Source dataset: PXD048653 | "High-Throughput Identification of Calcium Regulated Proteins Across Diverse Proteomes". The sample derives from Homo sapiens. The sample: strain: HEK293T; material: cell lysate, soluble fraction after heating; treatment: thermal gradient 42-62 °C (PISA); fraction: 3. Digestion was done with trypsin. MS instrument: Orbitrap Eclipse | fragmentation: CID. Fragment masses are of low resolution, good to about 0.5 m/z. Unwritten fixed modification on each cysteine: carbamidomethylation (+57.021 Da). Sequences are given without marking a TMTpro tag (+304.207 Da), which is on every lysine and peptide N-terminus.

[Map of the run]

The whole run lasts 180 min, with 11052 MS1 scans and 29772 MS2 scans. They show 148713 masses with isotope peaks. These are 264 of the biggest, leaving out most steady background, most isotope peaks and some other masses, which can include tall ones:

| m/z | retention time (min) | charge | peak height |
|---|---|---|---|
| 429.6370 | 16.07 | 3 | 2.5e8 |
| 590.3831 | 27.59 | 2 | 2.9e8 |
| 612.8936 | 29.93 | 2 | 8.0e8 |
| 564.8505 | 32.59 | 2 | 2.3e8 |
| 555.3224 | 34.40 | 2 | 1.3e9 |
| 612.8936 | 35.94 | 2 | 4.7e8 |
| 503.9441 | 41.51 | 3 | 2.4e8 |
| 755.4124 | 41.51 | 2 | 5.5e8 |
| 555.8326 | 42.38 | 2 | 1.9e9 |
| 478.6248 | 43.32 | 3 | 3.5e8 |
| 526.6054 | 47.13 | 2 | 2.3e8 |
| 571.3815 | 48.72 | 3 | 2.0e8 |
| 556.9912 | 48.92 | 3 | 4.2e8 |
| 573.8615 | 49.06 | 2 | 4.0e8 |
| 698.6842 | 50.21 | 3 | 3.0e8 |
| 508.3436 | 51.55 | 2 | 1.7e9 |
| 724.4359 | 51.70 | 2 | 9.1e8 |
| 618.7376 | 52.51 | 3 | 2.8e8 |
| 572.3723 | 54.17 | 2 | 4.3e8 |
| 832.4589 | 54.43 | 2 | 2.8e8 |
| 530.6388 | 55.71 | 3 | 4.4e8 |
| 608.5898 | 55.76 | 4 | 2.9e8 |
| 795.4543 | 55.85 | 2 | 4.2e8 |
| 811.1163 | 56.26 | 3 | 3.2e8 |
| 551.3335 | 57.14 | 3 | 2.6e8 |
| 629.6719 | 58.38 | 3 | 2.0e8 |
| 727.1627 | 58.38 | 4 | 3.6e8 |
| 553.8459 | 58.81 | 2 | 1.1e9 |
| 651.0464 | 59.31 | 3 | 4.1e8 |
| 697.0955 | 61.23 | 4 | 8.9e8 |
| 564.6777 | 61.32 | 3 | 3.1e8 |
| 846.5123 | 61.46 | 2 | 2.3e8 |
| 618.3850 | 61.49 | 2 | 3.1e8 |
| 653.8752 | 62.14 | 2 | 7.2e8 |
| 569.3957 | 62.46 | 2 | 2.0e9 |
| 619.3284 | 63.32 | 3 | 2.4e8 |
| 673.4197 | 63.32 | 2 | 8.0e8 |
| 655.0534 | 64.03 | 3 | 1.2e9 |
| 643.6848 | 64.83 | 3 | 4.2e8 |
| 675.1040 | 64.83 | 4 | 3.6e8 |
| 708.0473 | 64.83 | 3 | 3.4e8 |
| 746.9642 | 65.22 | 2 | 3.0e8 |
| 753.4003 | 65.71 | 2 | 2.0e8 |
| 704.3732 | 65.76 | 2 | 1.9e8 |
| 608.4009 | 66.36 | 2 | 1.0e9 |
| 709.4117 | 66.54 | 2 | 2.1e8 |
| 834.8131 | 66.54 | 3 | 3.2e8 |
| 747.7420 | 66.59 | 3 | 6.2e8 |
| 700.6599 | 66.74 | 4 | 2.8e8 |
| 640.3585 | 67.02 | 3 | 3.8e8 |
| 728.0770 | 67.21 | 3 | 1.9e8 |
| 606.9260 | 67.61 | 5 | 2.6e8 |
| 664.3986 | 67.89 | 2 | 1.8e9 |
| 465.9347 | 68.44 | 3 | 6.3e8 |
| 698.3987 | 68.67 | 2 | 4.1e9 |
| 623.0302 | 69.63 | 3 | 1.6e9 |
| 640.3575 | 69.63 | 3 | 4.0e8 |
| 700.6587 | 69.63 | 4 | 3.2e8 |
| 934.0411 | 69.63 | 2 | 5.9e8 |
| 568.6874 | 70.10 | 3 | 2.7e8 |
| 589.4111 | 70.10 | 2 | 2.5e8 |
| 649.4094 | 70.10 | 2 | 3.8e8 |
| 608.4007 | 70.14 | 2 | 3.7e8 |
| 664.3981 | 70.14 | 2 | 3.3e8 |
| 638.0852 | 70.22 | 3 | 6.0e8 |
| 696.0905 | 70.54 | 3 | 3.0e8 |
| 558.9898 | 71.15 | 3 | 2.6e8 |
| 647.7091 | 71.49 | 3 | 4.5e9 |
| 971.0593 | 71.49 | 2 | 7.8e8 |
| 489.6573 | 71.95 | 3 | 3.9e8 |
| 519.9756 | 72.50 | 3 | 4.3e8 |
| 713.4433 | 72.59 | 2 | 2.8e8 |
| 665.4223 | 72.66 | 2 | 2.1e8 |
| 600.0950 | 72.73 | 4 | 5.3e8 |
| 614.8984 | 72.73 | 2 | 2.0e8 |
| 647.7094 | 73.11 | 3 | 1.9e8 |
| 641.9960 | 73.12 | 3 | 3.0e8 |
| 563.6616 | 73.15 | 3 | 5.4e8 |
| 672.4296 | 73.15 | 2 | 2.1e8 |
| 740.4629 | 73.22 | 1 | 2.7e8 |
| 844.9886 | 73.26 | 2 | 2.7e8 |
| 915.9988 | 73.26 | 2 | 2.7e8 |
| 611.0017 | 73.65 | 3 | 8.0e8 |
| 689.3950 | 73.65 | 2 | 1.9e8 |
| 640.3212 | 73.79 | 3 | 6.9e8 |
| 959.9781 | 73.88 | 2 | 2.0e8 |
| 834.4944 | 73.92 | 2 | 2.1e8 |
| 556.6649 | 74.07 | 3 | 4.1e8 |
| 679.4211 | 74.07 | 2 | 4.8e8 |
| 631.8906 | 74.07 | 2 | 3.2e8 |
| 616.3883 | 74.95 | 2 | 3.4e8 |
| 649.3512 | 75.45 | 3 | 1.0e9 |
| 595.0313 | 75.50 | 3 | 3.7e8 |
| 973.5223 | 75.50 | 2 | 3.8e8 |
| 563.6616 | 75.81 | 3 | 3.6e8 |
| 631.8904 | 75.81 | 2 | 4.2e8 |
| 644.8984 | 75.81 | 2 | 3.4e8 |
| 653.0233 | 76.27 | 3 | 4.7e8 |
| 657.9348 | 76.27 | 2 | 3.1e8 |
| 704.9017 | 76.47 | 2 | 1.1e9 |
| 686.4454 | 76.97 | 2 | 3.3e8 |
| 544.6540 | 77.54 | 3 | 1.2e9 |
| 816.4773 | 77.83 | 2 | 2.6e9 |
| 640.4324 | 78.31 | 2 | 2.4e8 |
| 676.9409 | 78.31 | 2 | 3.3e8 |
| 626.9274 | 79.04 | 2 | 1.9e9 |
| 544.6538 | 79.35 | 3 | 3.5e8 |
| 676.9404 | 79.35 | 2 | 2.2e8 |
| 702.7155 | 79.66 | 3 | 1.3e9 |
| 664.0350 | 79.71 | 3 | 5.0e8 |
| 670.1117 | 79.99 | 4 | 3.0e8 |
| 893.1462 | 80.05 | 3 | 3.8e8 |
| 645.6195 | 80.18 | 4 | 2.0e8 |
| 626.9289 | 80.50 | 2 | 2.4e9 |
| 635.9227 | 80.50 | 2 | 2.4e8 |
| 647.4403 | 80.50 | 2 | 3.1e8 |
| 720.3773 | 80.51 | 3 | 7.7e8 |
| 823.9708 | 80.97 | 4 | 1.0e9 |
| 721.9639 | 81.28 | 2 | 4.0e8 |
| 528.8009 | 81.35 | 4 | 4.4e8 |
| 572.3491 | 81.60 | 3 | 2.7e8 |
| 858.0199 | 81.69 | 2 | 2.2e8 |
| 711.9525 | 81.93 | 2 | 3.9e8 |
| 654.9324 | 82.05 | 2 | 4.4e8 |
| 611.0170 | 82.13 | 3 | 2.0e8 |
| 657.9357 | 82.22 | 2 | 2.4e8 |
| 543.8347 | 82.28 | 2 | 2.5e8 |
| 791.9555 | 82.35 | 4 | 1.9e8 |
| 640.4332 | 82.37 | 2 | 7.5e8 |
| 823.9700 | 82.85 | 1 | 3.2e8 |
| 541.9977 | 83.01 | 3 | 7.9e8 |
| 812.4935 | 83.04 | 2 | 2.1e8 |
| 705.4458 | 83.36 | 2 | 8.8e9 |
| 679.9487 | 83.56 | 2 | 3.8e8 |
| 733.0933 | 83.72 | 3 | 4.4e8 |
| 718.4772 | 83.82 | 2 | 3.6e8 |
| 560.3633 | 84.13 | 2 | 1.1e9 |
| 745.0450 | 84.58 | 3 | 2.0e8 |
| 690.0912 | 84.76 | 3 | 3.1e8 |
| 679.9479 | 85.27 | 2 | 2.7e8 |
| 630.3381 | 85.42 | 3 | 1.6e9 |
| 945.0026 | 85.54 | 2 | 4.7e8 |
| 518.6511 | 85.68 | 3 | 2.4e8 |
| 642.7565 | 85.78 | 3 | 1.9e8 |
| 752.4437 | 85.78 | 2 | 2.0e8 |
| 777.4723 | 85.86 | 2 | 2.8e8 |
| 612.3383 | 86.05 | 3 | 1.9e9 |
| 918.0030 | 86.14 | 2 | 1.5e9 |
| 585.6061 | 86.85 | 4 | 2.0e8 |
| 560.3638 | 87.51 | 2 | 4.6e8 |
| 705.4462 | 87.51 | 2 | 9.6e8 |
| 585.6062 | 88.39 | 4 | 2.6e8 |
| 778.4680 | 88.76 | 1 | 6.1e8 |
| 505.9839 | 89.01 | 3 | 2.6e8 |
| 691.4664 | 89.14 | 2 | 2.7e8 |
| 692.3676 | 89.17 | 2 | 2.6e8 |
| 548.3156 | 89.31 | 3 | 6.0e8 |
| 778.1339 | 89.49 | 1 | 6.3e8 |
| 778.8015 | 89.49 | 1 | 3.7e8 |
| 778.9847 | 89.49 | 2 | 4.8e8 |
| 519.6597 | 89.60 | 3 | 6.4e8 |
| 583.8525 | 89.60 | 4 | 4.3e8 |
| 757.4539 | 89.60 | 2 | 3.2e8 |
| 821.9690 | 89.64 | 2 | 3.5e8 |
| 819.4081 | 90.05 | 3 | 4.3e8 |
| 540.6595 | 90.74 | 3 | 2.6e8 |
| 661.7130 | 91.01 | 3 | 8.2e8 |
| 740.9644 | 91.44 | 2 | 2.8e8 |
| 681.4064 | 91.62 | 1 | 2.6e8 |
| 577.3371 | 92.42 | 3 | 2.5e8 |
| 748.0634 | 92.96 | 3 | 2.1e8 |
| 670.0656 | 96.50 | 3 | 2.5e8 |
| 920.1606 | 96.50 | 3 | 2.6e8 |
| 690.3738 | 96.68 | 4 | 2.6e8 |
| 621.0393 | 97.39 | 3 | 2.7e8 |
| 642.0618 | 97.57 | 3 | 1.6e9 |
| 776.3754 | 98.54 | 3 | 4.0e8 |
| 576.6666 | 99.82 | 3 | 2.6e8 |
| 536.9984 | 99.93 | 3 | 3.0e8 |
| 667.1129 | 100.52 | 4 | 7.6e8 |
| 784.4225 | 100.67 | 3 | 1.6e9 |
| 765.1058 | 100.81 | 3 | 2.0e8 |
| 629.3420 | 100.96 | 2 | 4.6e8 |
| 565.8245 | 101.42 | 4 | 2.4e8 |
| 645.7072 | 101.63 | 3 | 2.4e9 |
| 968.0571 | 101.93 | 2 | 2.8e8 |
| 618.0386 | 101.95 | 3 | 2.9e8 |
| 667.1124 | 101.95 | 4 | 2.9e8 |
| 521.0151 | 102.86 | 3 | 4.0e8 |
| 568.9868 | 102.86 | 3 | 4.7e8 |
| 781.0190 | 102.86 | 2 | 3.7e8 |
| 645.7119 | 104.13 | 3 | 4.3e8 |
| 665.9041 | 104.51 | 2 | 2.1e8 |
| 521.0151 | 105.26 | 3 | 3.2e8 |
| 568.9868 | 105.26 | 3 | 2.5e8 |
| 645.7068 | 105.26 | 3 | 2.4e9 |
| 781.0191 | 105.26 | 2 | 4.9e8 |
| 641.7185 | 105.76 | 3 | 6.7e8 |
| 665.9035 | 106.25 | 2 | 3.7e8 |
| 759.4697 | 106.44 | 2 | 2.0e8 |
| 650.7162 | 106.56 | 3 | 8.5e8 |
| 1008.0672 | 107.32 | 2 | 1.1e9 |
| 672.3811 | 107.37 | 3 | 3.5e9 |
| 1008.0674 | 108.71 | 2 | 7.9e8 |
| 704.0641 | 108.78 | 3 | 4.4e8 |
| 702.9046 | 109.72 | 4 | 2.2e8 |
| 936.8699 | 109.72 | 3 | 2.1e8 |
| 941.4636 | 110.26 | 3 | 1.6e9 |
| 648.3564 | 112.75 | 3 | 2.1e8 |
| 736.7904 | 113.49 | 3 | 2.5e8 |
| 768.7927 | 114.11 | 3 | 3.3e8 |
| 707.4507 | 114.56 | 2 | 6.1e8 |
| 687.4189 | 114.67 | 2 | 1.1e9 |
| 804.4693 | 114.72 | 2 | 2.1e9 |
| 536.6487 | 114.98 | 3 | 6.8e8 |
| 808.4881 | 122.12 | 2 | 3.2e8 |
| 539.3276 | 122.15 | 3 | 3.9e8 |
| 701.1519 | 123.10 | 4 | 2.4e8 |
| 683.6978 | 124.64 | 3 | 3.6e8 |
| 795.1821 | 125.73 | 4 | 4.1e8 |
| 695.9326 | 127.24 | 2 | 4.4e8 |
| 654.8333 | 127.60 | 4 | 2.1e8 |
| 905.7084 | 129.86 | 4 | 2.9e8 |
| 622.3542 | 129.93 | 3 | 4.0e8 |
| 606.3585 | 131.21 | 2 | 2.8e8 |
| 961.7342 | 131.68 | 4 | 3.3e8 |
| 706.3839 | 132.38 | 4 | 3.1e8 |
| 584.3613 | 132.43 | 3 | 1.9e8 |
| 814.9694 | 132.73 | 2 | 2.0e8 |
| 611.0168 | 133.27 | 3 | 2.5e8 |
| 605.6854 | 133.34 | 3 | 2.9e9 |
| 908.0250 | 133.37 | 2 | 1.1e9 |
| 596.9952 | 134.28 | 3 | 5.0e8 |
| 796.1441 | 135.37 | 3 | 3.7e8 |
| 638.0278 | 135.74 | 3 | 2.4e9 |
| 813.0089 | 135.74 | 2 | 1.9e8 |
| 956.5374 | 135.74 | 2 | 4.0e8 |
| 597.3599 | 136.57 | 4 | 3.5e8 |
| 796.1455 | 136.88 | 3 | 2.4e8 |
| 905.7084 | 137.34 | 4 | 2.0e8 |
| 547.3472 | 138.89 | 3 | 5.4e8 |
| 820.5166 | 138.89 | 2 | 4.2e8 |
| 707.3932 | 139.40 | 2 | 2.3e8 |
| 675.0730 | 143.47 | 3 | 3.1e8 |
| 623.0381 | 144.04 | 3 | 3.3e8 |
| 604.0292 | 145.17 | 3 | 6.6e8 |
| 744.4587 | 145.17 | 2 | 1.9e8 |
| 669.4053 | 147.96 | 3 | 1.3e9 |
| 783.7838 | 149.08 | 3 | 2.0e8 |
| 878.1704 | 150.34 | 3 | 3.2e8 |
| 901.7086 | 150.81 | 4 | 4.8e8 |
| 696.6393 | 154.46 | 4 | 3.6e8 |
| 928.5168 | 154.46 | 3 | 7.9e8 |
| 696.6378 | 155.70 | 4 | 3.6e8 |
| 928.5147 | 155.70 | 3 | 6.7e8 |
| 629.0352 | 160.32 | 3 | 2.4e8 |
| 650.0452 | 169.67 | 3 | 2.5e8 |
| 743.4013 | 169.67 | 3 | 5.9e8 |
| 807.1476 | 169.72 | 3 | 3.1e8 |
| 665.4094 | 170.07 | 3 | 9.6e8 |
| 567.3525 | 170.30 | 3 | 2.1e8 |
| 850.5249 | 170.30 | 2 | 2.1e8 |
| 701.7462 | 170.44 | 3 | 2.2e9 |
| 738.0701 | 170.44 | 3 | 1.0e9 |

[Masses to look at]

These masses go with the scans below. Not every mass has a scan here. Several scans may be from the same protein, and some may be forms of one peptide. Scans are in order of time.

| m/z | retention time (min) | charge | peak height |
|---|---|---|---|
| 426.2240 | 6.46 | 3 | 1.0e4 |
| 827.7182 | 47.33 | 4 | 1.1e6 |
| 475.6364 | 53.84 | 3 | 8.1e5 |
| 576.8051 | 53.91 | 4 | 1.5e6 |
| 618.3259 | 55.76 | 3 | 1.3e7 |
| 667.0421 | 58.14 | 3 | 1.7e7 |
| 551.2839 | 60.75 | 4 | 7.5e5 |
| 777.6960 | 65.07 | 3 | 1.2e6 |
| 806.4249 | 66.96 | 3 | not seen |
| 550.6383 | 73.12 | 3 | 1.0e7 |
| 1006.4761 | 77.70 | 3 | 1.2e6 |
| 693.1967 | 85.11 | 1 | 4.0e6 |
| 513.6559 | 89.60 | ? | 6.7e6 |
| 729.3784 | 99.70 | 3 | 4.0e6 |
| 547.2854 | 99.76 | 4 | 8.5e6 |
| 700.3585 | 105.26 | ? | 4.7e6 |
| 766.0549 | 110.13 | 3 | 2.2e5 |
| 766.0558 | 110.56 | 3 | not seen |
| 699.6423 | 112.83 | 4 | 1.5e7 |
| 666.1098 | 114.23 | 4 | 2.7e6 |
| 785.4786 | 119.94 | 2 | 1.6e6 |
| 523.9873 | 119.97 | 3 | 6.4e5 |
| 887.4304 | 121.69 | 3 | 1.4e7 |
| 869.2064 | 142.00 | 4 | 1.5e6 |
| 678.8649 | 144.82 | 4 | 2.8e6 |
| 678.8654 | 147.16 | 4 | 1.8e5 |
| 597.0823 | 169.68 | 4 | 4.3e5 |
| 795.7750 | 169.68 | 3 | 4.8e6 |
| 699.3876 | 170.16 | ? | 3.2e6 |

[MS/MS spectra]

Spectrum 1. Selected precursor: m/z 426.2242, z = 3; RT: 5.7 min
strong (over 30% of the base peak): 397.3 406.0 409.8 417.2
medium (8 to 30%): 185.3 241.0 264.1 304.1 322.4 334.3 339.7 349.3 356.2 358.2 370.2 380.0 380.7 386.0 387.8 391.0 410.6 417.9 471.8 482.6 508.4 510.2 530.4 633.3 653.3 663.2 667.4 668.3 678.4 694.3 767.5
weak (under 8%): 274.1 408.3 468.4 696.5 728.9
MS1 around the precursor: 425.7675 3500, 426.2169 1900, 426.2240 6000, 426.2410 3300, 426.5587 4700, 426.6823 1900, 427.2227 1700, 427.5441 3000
Suggested sequence: no reliable match

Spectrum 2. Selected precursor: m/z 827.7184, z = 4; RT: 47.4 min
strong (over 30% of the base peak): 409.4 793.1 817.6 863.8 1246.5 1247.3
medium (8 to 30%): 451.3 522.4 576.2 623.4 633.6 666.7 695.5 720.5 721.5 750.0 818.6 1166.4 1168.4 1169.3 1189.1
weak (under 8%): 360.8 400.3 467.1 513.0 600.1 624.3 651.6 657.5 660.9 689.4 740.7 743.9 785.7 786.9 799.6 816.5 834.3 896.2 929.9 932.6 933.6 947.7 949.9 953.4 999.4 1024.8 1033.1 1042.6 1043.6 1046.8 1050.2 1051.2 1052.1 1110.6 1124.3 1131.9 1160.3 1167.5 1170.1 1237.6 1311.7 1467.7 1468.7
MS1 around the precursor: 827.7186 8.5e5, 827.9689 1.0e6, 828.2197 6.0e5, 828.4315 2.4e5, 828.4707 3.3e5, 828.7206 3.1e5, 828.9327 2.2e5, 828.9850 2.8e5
Suggested sequence: ETGKPKGDATVSYEDPPTAK
Conf.: 99%
From: RNA-binding protein EWS (EWSR1, Q01844)
Identified fragments: 360.8 = y4++ | 409.4 = y5++ | 451.3 = y1+ | 513.0 = b4++ | 522.4 = y2+ | 623.4 = y3+ | 624.3 = y3+ isotope | 633.6 = b10+++ | 666.7 = b11+++ | 695.5 = b12+++ | 720.5 = y4+ | 721.5 = y4+ isotope | 750.0 = b13+++ | 793.1 = b14+++ | 799.6 = y5-H2O+ | 817.6 = y5+ | 818.6 = y5+ isotope | 863.8 = b16+++ or b8++ | 932.6 = y6+ | 933.6 = y6+ isotope | 1042.6 = b12++ | 1043.6 = y7-H2O+ | 1124.3 = b13++ | 1189.1 = b14++ | 1246.5 = b15++ | 1311.7 = y9+

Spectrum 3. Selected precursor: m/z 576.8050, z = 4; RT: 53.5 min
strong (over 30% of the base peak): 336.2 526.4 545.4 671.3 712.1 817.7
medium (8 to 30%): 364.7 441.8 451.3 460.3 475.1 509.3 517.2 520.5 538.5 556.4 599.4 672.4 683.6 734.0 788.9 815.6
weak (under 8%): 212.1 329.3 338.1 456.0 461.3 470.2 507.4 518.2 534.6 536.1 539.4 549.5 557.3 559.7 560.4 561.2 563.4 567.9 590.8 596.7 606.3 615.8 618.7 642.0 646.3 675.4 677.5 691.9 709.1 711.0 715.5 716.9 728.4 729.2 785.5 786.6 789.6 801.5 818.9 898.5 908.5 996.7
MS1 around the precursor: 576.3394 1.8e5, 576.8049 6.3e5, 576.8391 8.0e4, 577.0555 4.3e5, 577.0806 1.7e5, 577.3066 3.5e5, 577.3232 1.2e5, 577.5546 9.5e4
Suggested sequence: unknown

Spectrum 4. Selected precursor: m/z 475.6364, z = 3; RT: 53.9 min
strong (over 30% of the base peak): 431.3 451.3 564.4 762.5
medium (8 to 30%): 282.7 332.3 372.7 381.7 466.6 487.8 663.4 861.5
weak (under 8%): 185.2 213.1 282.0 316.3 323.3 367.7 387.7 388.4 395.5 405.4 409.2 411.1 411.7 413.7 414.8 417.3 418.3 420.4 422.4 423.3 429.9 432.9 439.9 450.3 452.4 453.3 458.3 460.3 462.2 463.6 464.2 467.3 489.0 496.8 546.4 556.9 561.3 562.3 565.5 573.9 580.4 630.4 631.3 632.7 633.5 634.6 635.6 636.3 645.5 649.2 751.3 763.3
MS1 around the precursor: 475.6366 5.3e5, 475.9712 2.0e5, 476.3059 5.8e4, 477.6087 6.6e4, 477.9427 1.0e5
Suggested sequence: QESIVLK
Conf.: 80%
Alternatives: GASEIVLK - 20%
From: SWI/SNF-related matrix-associated actin-dependent regulator of chromatin subfamily A containing DEAD/H box 1 (SMARCAD1, Q9H4L7), if the peptide is right
Identified fragments, assuming the first: 282.7 = y2++ | 332.3 = y3++ | 372.7 = b4-H2O++ | 381.7 = b4++ | 422.4 = b5-H2O++ | 431.3 = b5++ | 451.3 = y1+ | 452.4 = y1+ isotope | 487.8 = b6++ or y6-H2O++ | 564.4 = y2+ | 565.5 = y2+ isotope | 649.2 = b3+ | 663.4 = y3+ | 762.5 = b4+ | 763.3 = b4+ isotope | 861.5 = b5+

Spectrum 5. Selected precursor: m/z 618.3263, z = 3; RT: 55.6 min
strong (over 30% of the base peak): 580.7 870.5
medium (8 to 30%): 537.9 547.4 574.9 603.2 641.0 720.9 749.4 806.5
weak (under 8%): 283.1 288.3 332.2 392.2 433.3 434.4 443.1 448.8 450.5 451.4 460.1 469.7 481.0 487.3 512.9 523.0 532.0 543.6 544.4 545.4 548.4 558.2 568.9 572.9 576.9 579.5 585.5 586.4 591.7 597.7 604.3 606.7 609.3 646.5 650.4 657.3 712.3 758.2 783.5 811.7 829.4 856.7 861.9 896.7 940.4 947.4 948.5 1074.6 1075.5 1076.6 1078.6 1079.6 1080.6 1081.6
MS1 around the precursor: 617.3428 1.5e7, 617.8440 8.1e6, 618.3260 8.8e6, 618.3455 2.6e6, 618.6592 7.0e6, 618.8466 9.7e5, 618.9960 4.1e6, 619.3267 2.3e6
Suggested sequence: none found

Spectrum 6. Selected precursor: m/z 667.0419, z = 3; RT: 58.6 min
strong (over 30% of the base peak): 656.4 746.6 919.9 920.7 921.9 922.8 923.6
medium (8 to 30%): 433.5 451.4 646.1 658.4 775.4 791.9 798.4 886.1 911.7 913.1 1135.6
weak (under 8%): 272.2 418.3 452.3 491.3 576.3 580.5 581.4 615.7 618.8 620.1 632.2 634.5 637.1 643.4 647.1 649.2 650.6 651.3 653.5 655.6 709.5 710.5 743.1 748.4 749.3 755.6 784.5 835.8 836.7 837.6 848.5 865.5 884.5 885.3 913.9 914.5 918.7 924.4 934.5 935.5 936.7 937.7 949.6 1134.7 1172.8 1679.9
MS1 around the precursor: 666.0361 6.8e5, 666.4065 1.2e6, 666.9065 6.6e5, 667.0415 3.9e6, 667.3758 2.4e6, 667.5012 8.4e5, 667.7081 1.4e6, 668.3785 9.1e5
Suggested sequence: LSAVCIADREEK
Conf.: 90%
From: Probable ATP-dependent RNA helicase DHX40 (DHX40, Q8IX18)
Identified fragments: 418.3 = b1+ | 433.5 = y4++ | 451.4 = y1+ | 452.3 = y1+ isotope | 576.3 = b3+ | 580.5 = y2+ | 646.1 = b9++ | 658.4 = b4-NH3+ | 709.5 = y3+ | 791.9 = y11++ | 848.5 = y4-NH3+ | 865.5 = y4+ | 1134.7 = b8+

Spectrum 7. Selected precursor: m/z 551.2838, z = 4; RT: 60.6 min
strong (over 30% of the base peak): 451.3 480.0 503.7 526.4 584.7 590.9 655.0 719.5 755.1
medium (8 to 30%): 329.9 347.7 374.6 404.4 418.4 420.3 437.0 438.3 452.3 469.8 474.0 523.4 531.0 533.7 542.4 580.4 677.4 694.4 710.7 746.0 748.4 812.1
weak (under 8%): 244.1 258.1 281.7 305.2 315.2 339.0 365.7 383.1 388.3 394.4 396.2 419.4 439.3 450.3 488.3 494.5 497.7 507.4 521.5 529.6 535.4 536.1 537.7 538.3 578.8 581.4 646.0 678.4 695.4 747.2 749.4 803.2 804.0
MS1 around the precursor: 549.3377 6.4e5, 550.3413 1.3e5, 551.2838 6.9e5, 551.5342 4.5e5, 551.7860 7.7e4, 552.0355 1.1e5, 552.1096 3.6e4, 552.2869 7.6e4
Suggested sequence: HMM(+15.99)AFIEQEANEK
Conf.: 60%
Alternatives: HM(+15.99)MAFIEQEANEK - 40%
From: V-type proton ATPase subunit E 1 (ATP6V1E1, P36543) (or a close relative)
Identified fragments, assuming the first: 347.7 = y3++ | 451.3 = y1+ | 452.3 = y1+ isotope | 469.8 = b5++ | 526.4 = b6++ | 580.4 = y2+ | 581.4 = y2+ isotope | 590.9 = b7++ | 655.0 = b8++ | 677.4 = y3-NH3+ | 678.4 = y3-NH3+ isotope | 694.4 = y3+ | 695.4 = y3+ isotope | 719.5 = b9++ | 746.0 = b10-H2O++ | 748.4 = y4-NH3+ | 749.4 = y4-NH3+ isotope | 755.1 = b10++ | 812.1 = b11++

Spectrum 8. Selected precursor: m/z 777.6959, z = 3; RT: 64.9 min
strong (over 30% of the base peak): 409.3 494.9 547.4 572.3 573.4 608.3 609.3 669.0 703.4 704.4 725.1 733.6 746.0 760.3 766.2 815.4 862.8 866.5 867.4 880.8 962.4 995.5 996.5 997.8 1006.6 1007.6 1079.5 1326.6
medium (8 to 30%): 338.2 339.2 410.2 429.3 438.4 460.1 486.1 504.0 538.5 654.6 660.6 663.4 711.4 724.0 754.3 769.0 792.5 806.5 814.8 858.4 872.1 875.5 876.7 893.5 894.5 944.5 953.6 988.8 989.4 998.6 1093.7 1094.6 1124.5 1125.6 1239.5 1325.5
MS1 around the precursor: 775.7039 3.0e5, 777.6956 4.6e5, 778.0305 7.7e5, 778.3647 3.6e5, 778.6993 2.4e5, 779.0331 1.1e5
Suggested sequence: SSEPSTLSNEEYMYAYR
Conf.: 99%
From: DNA-binding protein RFX5 (RFX5, P48382)
Identified fragments: 338.2 = y2+ | 409.3 = y3+ | 410.2 = y3+ isotope | 538.5 = b8-H2O++ | 547.4 = b8++ | 572.3 = y4+ | 608.3 = b3+ | 609.3 = b3+ isotope | 663.4 = y10++ | 669.0 = b10++ | 703.4 = y5+ | 704.4 = y5+ isotope | 733.6 = b11++ | 792.5 = b5+ | 862.8 = y14++ | 866.5 = y6+ | 875.5 = b6-H2O+ | 876.7 = b6-H2O+ isotope | 880.8 = b13++ | 893.5 = b6+ | 894.5 = b6+ isotope | 962.4 = b14++ | 995.5 = y7+ | 997.8 = b15++ | 1006.6 = b7+ | 1093.7 = b8+ | 1094.6 = b8+ isotope | 1124.5 = y8+ | 1325.5 = y10+

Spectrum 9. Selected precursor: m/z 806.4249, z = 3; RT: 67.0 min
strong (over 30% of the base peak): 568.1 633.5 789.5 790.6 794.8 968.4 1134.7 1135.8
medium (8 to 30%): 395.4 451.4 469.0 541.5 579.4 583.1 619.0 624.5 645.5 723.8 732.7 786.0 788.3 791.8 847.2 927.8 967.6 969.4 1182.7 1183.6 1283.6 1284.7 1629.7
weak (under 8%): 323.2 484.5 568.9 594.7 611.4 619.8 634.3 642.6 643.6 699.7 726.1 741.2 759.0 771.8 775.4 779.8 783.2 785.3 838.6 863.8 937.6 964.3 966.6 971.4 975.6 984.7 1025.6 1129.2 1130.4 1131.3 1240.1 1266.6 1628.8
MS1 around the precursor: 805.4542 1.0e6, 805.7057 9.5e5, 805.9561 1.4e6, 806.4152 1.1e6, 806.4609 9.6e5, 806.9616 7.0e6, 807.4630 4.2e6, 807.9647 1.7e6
Suggested sequence: GCTSQEGGTTPTFPIQK
Conf.: 99%
From: Probable ATP-dependent RNA helicase DHX40 (DHX40, Q8IX18)
Identified fragments: 395.4 = y4++ | 451.4 = y1+ | 469.0 = y5++ | 541.5 = b8++ | 568.1 = y7++ | 579.4 = y2+ | 583.1 = b9-H2O++ | 633.5 = b10-H2O++ | 642.6 = b10++ | 726.1 = y11++ | 732.7 = b12-H2O++ | 789.5 = y4+ | 838.6 = b5+ | 967.6 = b6+ | 1134.7 = y7+ | 1135.8 = y7+ isotope | 1182.7 = b9+ | 1266.6 = b10-NH3+ | 1283.6 = b10+ | 1284.7 = b10+ isotope | 1628.8 = b13+

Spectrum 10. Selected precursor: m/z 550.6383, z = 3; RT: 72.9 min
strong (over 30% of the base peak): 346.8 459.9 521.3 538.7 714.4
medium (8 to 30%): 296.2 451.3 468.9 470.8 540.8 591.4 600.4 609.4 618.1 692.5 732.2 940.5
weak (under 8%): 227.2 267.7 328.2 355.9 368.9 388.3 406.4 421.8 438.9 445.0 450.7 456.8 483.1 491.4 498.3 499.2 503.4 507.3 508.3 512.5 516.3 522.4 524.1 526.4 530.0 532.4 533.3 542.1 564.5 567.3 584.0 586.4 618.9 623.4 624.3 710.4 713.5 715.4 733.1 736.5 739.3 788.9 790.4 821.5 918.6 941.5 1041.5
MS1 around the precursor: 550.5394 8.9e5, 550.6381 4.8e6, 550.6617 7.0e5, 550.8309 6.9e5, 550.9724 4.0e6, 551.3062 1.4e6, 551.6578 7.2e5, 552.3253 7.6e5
Suggested sequence: DFFPETGTK
Conf.: 99%
From: Tyrosine--tRNA ligase, mitochondrial (YARS2, Q9Y2Z4)
Identified fragments: 346.8 = y4-H2O++ | 355.9 = y4++ | 406.4 = b4++ | 451.3 = y1+ | 459.9 = y6-H2O++ | 468.9 = y6++ | 470.8 = b5++ | 521.3 = b6++ | 540.8 = b7-H2O++ | 567.3 = b2+ | 591.4 = y3-H2O+ or b8-H2O++ | 600.4 = b8++ | 609.4 = y3+ | 692.5 = y4-H2O+ | 710.4 = y4+ | 714.4 = b3+ | 715.4 = b3+ isotope | 940.5 = b5+ | 941.5 = b5+ isotope | 1041.5 = b6+

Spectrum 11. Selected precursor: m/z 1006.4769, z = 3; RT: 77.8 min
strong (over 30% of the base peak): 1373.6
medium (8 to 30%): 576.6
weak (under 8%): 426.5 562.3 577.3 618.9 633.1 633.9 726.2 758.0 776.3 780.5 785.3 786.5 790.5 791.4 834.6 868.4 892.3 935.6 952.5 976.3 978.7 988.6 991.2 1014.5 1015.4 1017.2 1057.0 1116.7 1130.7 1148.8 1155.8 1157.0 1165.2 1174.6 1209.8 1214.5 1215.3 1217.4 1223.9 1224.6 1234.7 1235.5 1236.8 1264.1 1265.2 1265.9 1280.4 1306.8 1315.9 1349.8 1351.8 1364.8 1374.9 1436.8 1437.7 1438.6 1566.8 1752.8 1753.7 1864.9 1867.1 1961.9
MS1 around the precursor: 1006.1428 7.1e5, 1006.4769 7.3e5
Suggested sequence: HNNDTQ(+0.98)HIWESDSNEFSVIADPR isolated at M+1
Conf.: 40%
Alternatives: HNNDTQHIWESDSN(+0.98)EFSVIADPR isolated at M+1 - 30%; HN(+0.98)NDTQHIWESDSNEFSVIADPR isolated at M+1 - 10%; HNN(+0.98)DTQHIWESDSNEFSVIADPR isolated at M+1 - 10%
From: Endoplasmin (HSP90B1, P14625)
Identified fragments, assuming the first: 576.6 = b7++ | 785.3 = b4+ | 786.5 = b4+ isotope | 892.3 = b12++ | 935.6 = b13++ | 1116.7 = y19++ | 1223.9 = b18++ | 1234.7 = y11+ | 1265.9 = b8+ | 1280.4 = b19++ | 1315.9 = b20++ | 1349.8 = y12+ | 1373.6 = b21++ | 1436.8 = y13+

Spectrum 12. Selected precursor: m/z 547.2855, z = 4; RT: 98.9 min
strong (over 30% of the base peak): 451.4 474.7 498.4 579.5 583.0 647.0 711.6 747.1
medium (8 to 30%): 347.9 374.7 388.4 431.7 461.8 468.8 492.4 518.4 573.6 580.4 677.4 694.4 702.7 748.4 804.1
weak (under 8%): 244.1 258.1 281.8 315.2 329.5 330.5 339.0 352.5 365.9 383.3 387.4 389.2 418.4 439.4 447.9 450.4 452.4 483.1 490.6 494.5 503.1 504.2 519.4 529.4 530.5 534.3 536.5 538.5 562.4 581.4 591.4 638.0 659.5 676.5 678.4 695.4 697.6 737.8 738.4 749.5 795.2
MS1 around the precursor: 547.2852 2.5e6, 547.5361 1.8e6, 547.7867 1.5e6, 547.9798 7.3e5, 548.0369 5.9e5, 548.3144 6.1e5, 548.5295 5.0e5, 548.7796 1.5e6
Suggested sequence: HMMAFIEQEANEK
Conf.: 99%
From: V-type proton ATPase subunit E 1 (ATP6V1E1, P36543) (or a close relative)
Identified fragments: 347.9 = y3++ | 388.4 = b4++ | 451.4 = y1+ | 452.4 = y1+ isotope | 461.8 = b5++ | 518.4 = b6++ | 562.4 = y2-H2O+ | 583.0 = b7++ | 647.0 = b8++ | 677.4 = y3-NH3+ | 678.4 = y3-NH3+ isotope | 694.4 = y3+ | 695.4 = y3+ isotope | 702.7 = b9-H2O++ | 711.6 = b9++ | 747.1 = b10++ | 748.4 = y4-NH3+ | 749.5 = y4-NH3+ isotope | 804.1 = b11++

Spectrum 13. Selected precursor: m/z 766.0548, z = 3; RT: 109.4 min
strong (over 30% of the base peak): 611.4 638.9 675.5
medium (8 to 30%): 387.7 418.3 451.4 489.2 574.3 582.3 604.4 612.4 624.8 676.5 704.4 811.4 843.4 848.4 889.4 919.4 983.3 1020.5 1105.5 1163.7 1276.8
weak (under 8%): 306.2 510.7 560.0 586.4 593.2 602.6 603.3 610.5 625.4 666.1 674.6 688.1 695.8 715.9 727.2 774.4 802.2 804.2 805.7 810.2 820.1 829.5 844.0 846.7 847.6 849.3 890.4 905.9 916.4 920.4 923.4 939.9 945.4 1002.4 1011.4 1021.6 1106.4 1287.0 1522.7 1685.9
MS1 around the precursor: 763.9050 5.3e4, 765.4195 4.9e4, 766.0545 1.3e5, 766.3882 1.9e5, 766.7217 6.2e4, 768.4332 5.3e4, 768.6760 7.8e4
Suggested sequence: LSVAPEM(+15.99)DIMDYCK
Conf.: 99%
From: Ubiquitin thioesterase otulin (OTULIN, Q96BN8)
Identified fragments: 306.2 = y2++ | 387.7 = y3++ | 418.3 = b1+ | 451.4 = y1+ | 510.7 = y5++ | 582.3 = b8++ | 586.4 = b3-H2O+ | 604.4 = b3+ | 611.4 = y2+ | 612.4 = y2+ isotope | 624.8 = y7++ | 638.9 = b9++ | 675.5 = b4+ | 676.5 = b4+ isotope | 704.4 = b10++ | 774.4 = y3+ | 811.4 = y10++ | 843.4 = b12++ | 889.4 = y4+ | 890.4 = y4+ isotope | 923.4 = b13++ | 939.9 = y13++ | 1002.4 = y5-H2O+ | 1020.5 = y5+ | 1021.6 = y5+ isotope | 1163.7 = b8+ | 1276.8 = b9+ | 1522.7 = b11+ | 1685.9 = b12+

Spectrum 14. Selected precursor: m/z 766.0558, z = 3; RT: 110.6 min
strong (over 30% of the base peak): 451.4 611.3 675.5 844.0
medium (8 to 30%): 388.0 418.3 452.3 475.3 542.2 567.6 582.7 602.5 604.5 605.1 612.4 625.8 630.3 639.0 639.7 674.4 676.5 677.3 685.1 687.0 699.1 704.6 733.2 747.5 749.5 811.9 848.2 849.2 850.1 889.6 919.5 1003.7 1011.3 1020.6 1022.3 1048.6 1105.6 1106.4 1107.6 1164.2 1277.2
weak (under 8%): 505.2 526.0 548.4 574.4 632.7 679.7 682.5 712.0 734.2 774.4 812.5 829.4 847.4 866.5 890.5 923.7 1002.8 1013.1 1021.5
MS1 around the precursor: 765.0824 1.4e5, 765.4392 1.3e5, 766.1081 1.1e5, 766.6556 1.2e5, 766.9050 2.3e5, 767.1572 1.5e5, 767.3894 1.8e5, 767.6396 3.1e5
Same precursor as scan 13. Shared peaks include scan 13's b9++, b10++, b13++, y1+, y2+, y3+, y3++ and y4+.
Suggested sequence: LSVAPEM(+15.99)DIMDYCK
Conf.: 98%
From: Ubiquitin thioesterase otulin (OTULIN, Q96BN8)
Identified fragments: 388.0 = y3++ | 418.3 = b1+ | 451.4 = y1+ | 452.3 = y1+ isotope | 505.2 = b2+ | 582.7 = b8++ | 604.5 = b3+ | 611.3 = y2+ | 612.4 = y2+ isotope | 639.0 = b9++ | 675.5 = b4+ | 676.5 = b4+ isotope | 704.6 = b10++ | 774.4 = y3+ | 847.4 = y11++ | 889.6 = y4+ | 890.5 = y4+ isotope | 923.7 = b13++ | 1020.6 = y5+ or a7+ | 1048.6 = b7+

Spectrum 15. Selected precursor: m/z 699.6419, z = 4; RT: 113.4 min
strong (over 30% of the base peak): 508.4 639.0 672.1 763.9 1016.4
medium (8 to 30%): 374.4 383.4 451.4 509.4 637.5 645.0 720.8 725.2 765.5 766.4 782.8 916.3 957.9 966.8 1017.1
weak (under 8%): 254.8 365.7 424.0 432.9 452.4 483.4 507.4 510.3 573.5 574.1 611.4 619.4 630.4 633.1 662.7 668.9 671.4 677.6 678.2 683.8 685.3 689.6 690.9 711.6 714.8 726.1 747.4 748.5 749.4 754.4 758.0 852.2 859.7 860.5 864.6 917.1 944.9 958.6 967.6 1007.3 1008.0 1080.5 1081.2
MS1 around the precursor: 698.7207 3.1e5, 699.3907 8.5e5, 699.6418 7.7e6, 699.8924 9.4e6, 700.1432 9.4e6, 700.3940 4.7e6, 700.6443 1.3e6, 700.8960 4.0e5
Suggested sequence: FFRPHFLQAPGDLTVQEGK
Conf.: 99%
From: Palladin (PALLD, Q8WX93)
Identified fragments: 383.4 = y4++ | 432.9 = y5++ | 451.4 = y1+ | 508.4 = y2+ | 509.4 = y2+ isotope | 573.5 = b12+++ | 637.5 = y3+ | 645.0 = b14+++ | 720.8 = b16+++ | 725.2 = b9++ | 748.5 = y4-NH3+ | 749.4 = y4-NH3+ isotope | 763.9 = b17+++ | 765.5 = y4+ | 766.4 = y4+ isotope | 782.8 = b18+++ | 859.7 = b12++ | 916.3 = b13++ | 957.9 = b14-H2O++ | 966.8 = b14++ | 1007.3 = b15-H2O++ | 1016.4 = b15++ | 1080.5 = b16++

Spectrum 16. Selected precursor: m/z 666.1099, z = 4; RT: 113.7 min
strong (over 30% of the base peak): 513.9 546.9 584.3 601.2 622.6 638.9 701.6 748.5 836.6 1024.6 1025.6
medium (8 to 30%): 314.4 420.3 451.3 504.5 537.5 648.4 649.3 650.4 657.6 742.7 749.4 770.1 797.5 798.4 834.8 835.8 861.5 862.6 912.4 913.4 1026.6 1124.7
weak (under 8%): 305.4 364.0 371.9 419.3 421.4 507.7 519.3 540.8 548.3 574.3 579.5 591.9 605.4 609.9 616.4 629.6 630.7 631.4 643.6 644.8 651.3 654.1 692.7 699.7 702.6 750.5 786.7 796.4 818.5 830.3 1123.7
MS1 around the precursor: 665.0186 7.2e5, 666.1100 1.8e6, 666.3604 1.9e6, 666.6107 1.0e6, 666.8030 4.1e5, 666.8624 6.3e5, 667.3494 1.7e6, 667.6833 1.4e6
Suggested sequence: DVYDDGKHVYLVTELMR
Conf.: 99%
From: Ribosomal protein S6 kinase alpha-1 (RPS6KA1, Q15418)
Identified fragments: 419.3 = y3+ | 420.3 = b1+ | 513.9 = b8+++ | 519.3 = b2+ | 546.9 = b9+++ | 548.3 = y4+ | 584.3 = y12+++ | 601.2 = b10+++ | 622.6 = y13+++ | 638.9 = b11+++ | 649.3 = y5+ | 701.6 = b7++ | 748.5 = y6+ | 749.4 = y6+ isotope | 770.1 = b8++ | 797.5 = b4+ | 798.4 = b4+ isotope | 861.5 = y7+ | 912.4 = b5+ | 913.4 = b5+ isotope | 1024.6 = y8+ | 1123.7 = y9+

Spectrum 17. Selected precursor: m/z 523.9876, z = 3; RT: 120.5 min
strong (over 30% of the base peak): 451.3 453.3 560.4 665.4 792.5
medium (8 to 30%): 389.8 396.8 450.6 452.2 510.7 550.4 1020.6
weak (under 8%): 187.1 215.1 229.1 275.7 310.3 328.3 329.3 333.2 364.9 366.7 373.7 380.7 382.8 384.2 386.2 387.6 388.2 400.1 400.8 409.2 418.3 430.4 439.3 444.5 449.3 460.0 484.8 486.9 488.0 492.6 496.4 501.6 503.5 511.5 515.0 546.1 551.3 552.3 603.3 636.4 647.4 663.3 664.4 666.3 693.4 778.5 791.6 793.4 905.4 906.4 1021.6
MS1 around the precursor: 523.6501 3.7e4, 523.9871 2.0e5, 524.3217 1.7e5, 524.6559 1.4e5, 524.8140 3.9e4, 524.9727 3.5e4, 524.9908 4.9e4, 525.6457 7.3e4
Suggested sequence: LW(+31.99)GVIDVK
Conf.: 90%
From: Cysteine and histidine-rich domain-containing protein 1 (CHORDC1, Q9UHD1)
Identified fragments: 333.2 = y3++ | 389.8 = y4++ | 396.8 = b4++ | 418.3 = b1+ | 439.3 = y5++ | 451.3 = y1+ | 452.2 = y1+ isotope | 453.3 = b5++ | 510.7 = b6++ | 550.4 = y2+ | 551.3 = y2+ isotope | 560.4 = b7++ | 647.4 = y3-H2O+ | 665.4 = y3+ | 666.3 = y3+ isotope | 693.4 = b3+ | 792.5 = b4+ | 793.4 = b4+ isotope | 905.4 = b5+ | 906.4 = b5+ isotope | 1020.6 = b6+ | 1021.6 = b6+ isotope

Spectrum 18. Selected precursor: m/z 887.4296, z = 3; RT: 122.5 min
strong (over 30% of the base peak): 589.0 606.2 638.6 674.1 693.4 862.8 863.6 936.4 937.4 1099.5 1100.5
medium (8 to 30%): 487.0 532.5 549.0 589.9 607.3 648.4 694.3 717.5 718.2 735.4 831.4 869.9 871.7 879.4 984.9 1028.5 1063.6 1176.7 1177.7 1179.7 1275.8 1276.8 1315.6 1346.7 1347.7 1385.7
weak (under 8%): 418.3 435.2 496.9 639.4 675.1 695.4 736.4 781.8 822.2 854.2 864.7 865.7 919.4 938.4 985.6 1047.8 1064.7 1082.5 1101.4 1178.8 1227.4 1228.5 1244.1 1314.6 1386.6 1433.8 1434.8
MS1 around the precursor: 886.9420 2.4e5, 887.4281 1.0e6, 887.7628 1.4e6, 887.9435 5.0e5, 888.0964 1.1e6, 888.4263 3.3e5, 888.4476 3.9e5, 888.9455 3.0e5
Suggested sequence: LTESPCALVASQYGWSGNMER
Conf.: 99%
From: Endoplasmin (HSP90B1, P14625)
Identified fragments: 418.3 = b1+ | 435.2 = y3+ | 532.5 = b7++ | 589.0 = b8++ | 606.2 = y5+ | 607.3 = y5+ isotope | 638.6 = b9++ | 648.4 = b3+ | 674.1 = b10++ | 693.4 = y6+ | 694.3 = y6+ isotope | 717.5 = b11++ | 735.4 = b4+ | 736.4 = b4+ isotope | 862.8 = b13++ | 879.4 = y7+ | 919.4 = y8-NH3+ | 936.4 = y8+ | 937.4 = y8+ isotope | 984.9 = b15++ | 1063.6 = b7+ | 1064.7 = b7+ isotope | 1082.5 = y9-NH3+ | 1099.5 = y9+ | 1100.5 = y9+ isotope | 1176.7 = b8+ | 1177.7 = b8+ isotope | 1227.4 = y10+ | 1275.8 = b9+ | 1314.6 = y11+ | 1346.7 = b10+ | 1347.7 = b10+ isotope | 1385.7 = y12+ | 1386.6 = y12+ isotope | 1433.8 = b11+ | 1434.8 = b11+ isotope

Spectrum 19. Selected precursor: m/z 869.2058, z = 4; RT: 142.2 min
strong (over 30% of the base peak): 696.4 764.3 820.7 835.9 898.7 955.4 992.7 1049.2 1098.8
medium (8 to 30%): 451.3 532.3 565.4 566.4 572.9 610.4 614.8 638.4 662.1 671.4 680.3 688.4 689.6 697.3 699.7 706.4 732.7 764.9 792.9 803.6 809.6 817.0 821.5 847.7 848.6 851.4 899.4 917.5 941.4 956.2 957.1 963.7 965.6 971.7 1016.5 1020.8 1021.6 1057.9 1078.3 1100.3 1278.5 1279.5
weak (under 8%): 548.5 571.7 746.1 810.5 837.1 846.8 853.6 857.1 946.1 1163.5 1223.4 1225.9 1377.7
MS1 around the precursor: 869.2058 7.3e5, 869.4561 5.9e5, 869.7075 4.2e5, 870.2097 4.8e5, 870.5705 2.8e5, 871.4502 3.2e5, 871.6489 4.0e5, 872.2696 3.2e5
Suggested sequence: TLGLYGKDQQEAALVDM(+15.99)VNDGVEDLR
Conf.: 99%
From: Glutathione S-transferase P (GSTP1, P09211)
Identified fragments: 532.3 = y4+ | 548.5 = a3+ | 688.4 = y6+ | 746.1 = y13++ | 792.9 = b9++ | 803.6 = y7+ | 817.0 = y15++ | 857.1 = b10++ | 899.4 = y8-H2O+ | 917.5 = y8+ | 992.7 = b13++ | 1016.5 = y9+ | 1049.2 = b14++ | 1098.8 = b15++ | 1163.5 = y10+ | 1278.5 = y11+ | 1377.7 = y12+

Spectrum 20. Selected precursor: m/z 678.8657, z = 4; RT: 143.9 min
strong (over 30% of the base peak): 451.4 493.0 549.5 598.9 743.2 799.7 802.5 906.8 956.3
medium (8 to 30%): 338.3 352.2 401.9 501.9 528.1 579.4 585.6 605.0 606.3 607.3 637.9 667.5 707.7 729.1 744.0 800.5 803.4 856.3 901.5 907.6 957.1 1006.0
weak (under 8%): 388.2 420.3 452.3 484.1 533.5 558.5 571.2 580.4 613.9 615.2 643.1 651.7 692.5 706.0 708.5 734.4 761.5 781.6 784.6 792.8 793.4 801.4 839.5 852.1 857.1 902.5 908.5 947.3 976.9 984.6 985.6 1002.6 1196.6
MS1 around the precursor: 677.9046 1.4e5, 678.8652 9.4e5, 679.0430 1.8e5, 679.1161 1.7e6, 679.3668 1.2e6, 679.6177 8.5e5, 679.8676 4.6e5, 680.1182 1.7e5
Suggested sequence: DWPVVTLIAEDDRHYNIPVR
Conf.: 99%
From: Ubiquitin thioesterase otulin (OTULIN, Q96BN8)
Identified fragments: 401.9 = b4++ | 420.3 = b1+ | 451.4 = b5++ | 501.9 = b6++ | 528.1 = y8++ | 585.6 = y9++ | 605.0 = y15+++ | 606.3 = b2+ | 607.3 = b2+ isotope | 637.9 = y16+++ | 643.1 = y10++ | 707.7 = y11++ | 743.2 = y12++ | 761.5 = y6+ | 799.7 = y13++ | 802.5 = b4+ | 803.4 = b4+ isotope | 856.3 = y14++ | 901.5 = b5+ | 902.5 = b5+ isotope | 906.8 = y15++ | 956.3 = y16++ | 984.6 = b6-H2O+ | 985.6 = b6-H2O+ isotope | 1002.6 = b6+ | 1006.0 = y17++

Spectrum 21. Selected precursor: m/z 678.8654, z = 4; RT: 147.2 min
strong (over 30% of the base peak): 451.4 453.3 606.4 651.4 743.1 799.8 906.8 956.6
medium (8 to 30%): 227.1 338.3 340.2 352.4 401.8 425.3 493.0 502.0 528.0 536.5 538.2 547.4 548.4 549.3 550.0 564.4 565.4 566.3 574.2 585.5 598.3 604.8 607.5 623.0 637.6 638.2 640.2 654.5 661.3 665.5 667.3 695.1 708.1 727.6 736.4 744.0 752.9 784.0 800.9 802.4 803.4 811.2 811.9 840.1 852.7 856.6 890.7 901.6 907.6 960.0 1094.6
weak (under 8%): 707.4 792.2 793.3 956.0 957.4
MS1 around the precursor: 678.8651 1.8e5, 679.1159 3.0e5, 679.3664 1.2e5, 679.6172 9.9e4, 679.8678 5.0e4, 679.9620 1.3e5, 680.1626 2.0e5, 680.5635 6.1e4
The same precursor as scan 20, but 3 min later. Recurring here: that scan's b5++, y9++, y11++, y12++, y13++, y15++, y15+++ and y16++.
Suggested sequence: DWPVVTLIAEDDRHYNIPVR
Conf.: 99%
From: Ubiquitin thioesterase otulin (OTULIN, Q96BN8)
Identified fragments: 451.4 = b5++ | 585.5 = y9++ | 598.3 = y5+ | 604.8 = y15+++ | 606.4 = b2+ | 607.5 = b2+ isotope | 651.4 = b14+++ | 707.4 = y11++ | 743.1 = y12++ | 799.8 = y13++ | 802.4 = b4+ | 901.6 = b5+ | 906.8 = y15++ | 956.0 = y16++

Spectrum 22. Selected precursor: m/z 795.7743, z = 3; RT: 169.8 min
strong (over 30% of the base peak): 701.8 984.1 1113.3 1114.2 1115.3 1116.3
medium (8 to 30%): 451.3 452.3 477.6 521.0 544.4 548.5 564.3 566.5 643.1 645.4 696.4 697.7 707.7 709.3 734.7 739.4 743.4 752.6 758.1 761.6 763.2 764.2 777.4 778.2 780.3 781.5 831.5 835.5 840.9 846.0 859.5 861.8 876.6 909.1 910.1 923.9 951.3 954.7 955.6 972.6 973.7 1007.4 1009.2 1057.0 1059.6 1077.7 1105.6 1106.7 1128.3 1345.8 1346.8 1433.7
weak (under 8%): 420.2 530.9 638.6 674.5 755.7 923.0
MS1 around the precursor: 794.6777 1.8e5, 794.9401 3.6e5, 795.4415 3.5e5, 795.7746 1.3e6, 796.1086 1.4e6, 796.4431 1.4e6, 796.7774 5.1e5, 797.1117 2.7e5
Suggested sequence: DKTSPFELYQFFVR
Conf.: 90%
From: Tyrosine--tRNA ligase, mitochondrial (YARS2, Q9Y2Z4)
Identified fragments: 420.2 = b1+ | 477.6 = b3++ | 521.0 = b4++ | 643.1 = b6++ | 696.4 = y5+ | 707.7 = b7++ | 755.7 = b8-NH3++ | 835.5 = b2-NH3+ | 859.5 = y6+ | 972.6 = y7+ | 973.7 = y7+ isotope | 1057.0 = b12++ | 1345.8 = y10+

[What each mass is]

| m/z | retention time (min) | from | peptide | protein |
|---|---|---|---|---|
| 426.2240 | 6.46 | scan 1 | no label | - |
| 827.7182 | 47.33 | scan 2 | ETGKPKGDATVSYEDPPTAK | EWSR1 |
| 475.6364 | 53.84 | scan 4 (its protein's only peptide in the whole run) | QESIVLK (uncertain) | SMARCAD1, if the peptide is right (rests on one peptide) |
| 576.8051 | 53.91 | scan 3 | no label | - |
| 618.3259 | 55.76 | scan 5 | no label | - |
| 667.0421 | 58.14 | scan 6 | LSAVCIADREEK | DHX40 |
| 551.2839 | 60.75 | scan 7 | HMM(+15.99)AFIEQEANEK (site uncertain) | ATP6V1E1 (or a close relative) |
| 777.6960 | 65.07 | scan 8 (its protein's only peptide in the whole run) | SSEPSTLSNEEYMYAYR | RFX5 (rests on one peptide) |
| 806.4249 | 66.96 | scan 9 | GCTSQEGGTTPTFPIQK | DHX40 |
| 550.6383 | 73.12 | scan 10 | DFFPETGTK | YARS2 |
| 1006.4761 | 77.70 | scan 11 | HNNDTQ(+0.98)HIWESDSNEFSVIADPR isolated at M+1 (uncertain) | HSP90B1 |
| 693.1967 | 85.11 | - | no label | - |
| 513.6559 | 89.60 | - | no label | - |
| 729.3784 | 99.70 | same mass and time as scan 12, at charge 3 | HMMAFIEQEANEK | ATP6V1E1 (or a close relative) |
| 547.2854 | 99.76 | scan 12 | HMMAFIEQEANEK | ATP6V1E1 (or a close relative) |
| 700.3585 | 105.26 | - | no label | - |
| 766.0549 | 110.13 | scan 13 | LSVAPEM(+15.99)DIMDYCK | OTULIN |
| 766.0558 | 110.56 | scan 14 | LSVAPEM(+15.99)DIMDYCK | OTULIN |
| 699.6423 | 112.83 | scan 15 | FFRPHFLQAPGDLTVQEGK | PALLD |
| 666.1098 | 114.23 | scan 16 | DVYDDGKHVYLVTELMR | RPS6KA1 |
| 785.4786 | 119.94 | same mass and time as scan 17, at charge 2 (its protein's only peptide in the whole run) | LW(+31.99)GVIDVK | CHORDC1 (rests on one peptide) |
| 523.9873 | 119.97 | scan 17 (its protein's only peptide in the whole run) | LW(+31.99)GVIDVK | CHORDC1 (rests on one peptide) |
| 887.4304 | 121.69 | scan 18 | LTESPCALVASQYGWSGNMER | HSP90B1 |
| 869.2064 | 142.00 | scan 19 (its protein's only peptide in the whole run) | TLGLYGKDQQEAALVDM(+15.99)VNDGVEDLR | GSTP1 (rests on one peptide) |
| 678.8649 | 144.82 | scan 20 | DWPVVTLIAEDDRHYNIPVR | OTULIN |
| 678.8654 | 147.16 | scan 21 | DWPVVTLIAEDDRHYNIPVR | OTULIN |
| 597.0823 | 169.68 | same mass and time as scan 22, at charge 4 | DKTSPFELYQFFVR | YARS2 |
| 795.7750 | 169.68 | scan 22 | DKTSPFELYQFFVR | YARS2 |
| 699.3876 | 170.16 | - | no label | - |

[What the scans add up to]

- Scans 6 and 9: 2 peptides of Probable ATP-dependent RNA helicase DHX40 (DHX40, Q8IX18). These scans cover residues 29-57 of its 779 residues.
- Scans 10 and 22: 2 peptides of Tyrosine--tRNA ligase, mitochondrial (YARS2, Q9Y2Z4). These scans cover residues 50-58 and 295-308 of its 477 residues.
- Scans 11 and 18: 2 peptides of Endoplasmin (HSP90B1, P14625). These scans cover residues 215-237 and 640-660 of its 803 residues.
- Scans 13, 14, 20 and 21: 2 peptides of Ubiquitin thioesterase otulin (OTULIN, Q96BN8). These scans cover residues 80-93 and 326-345 of its 352 residues.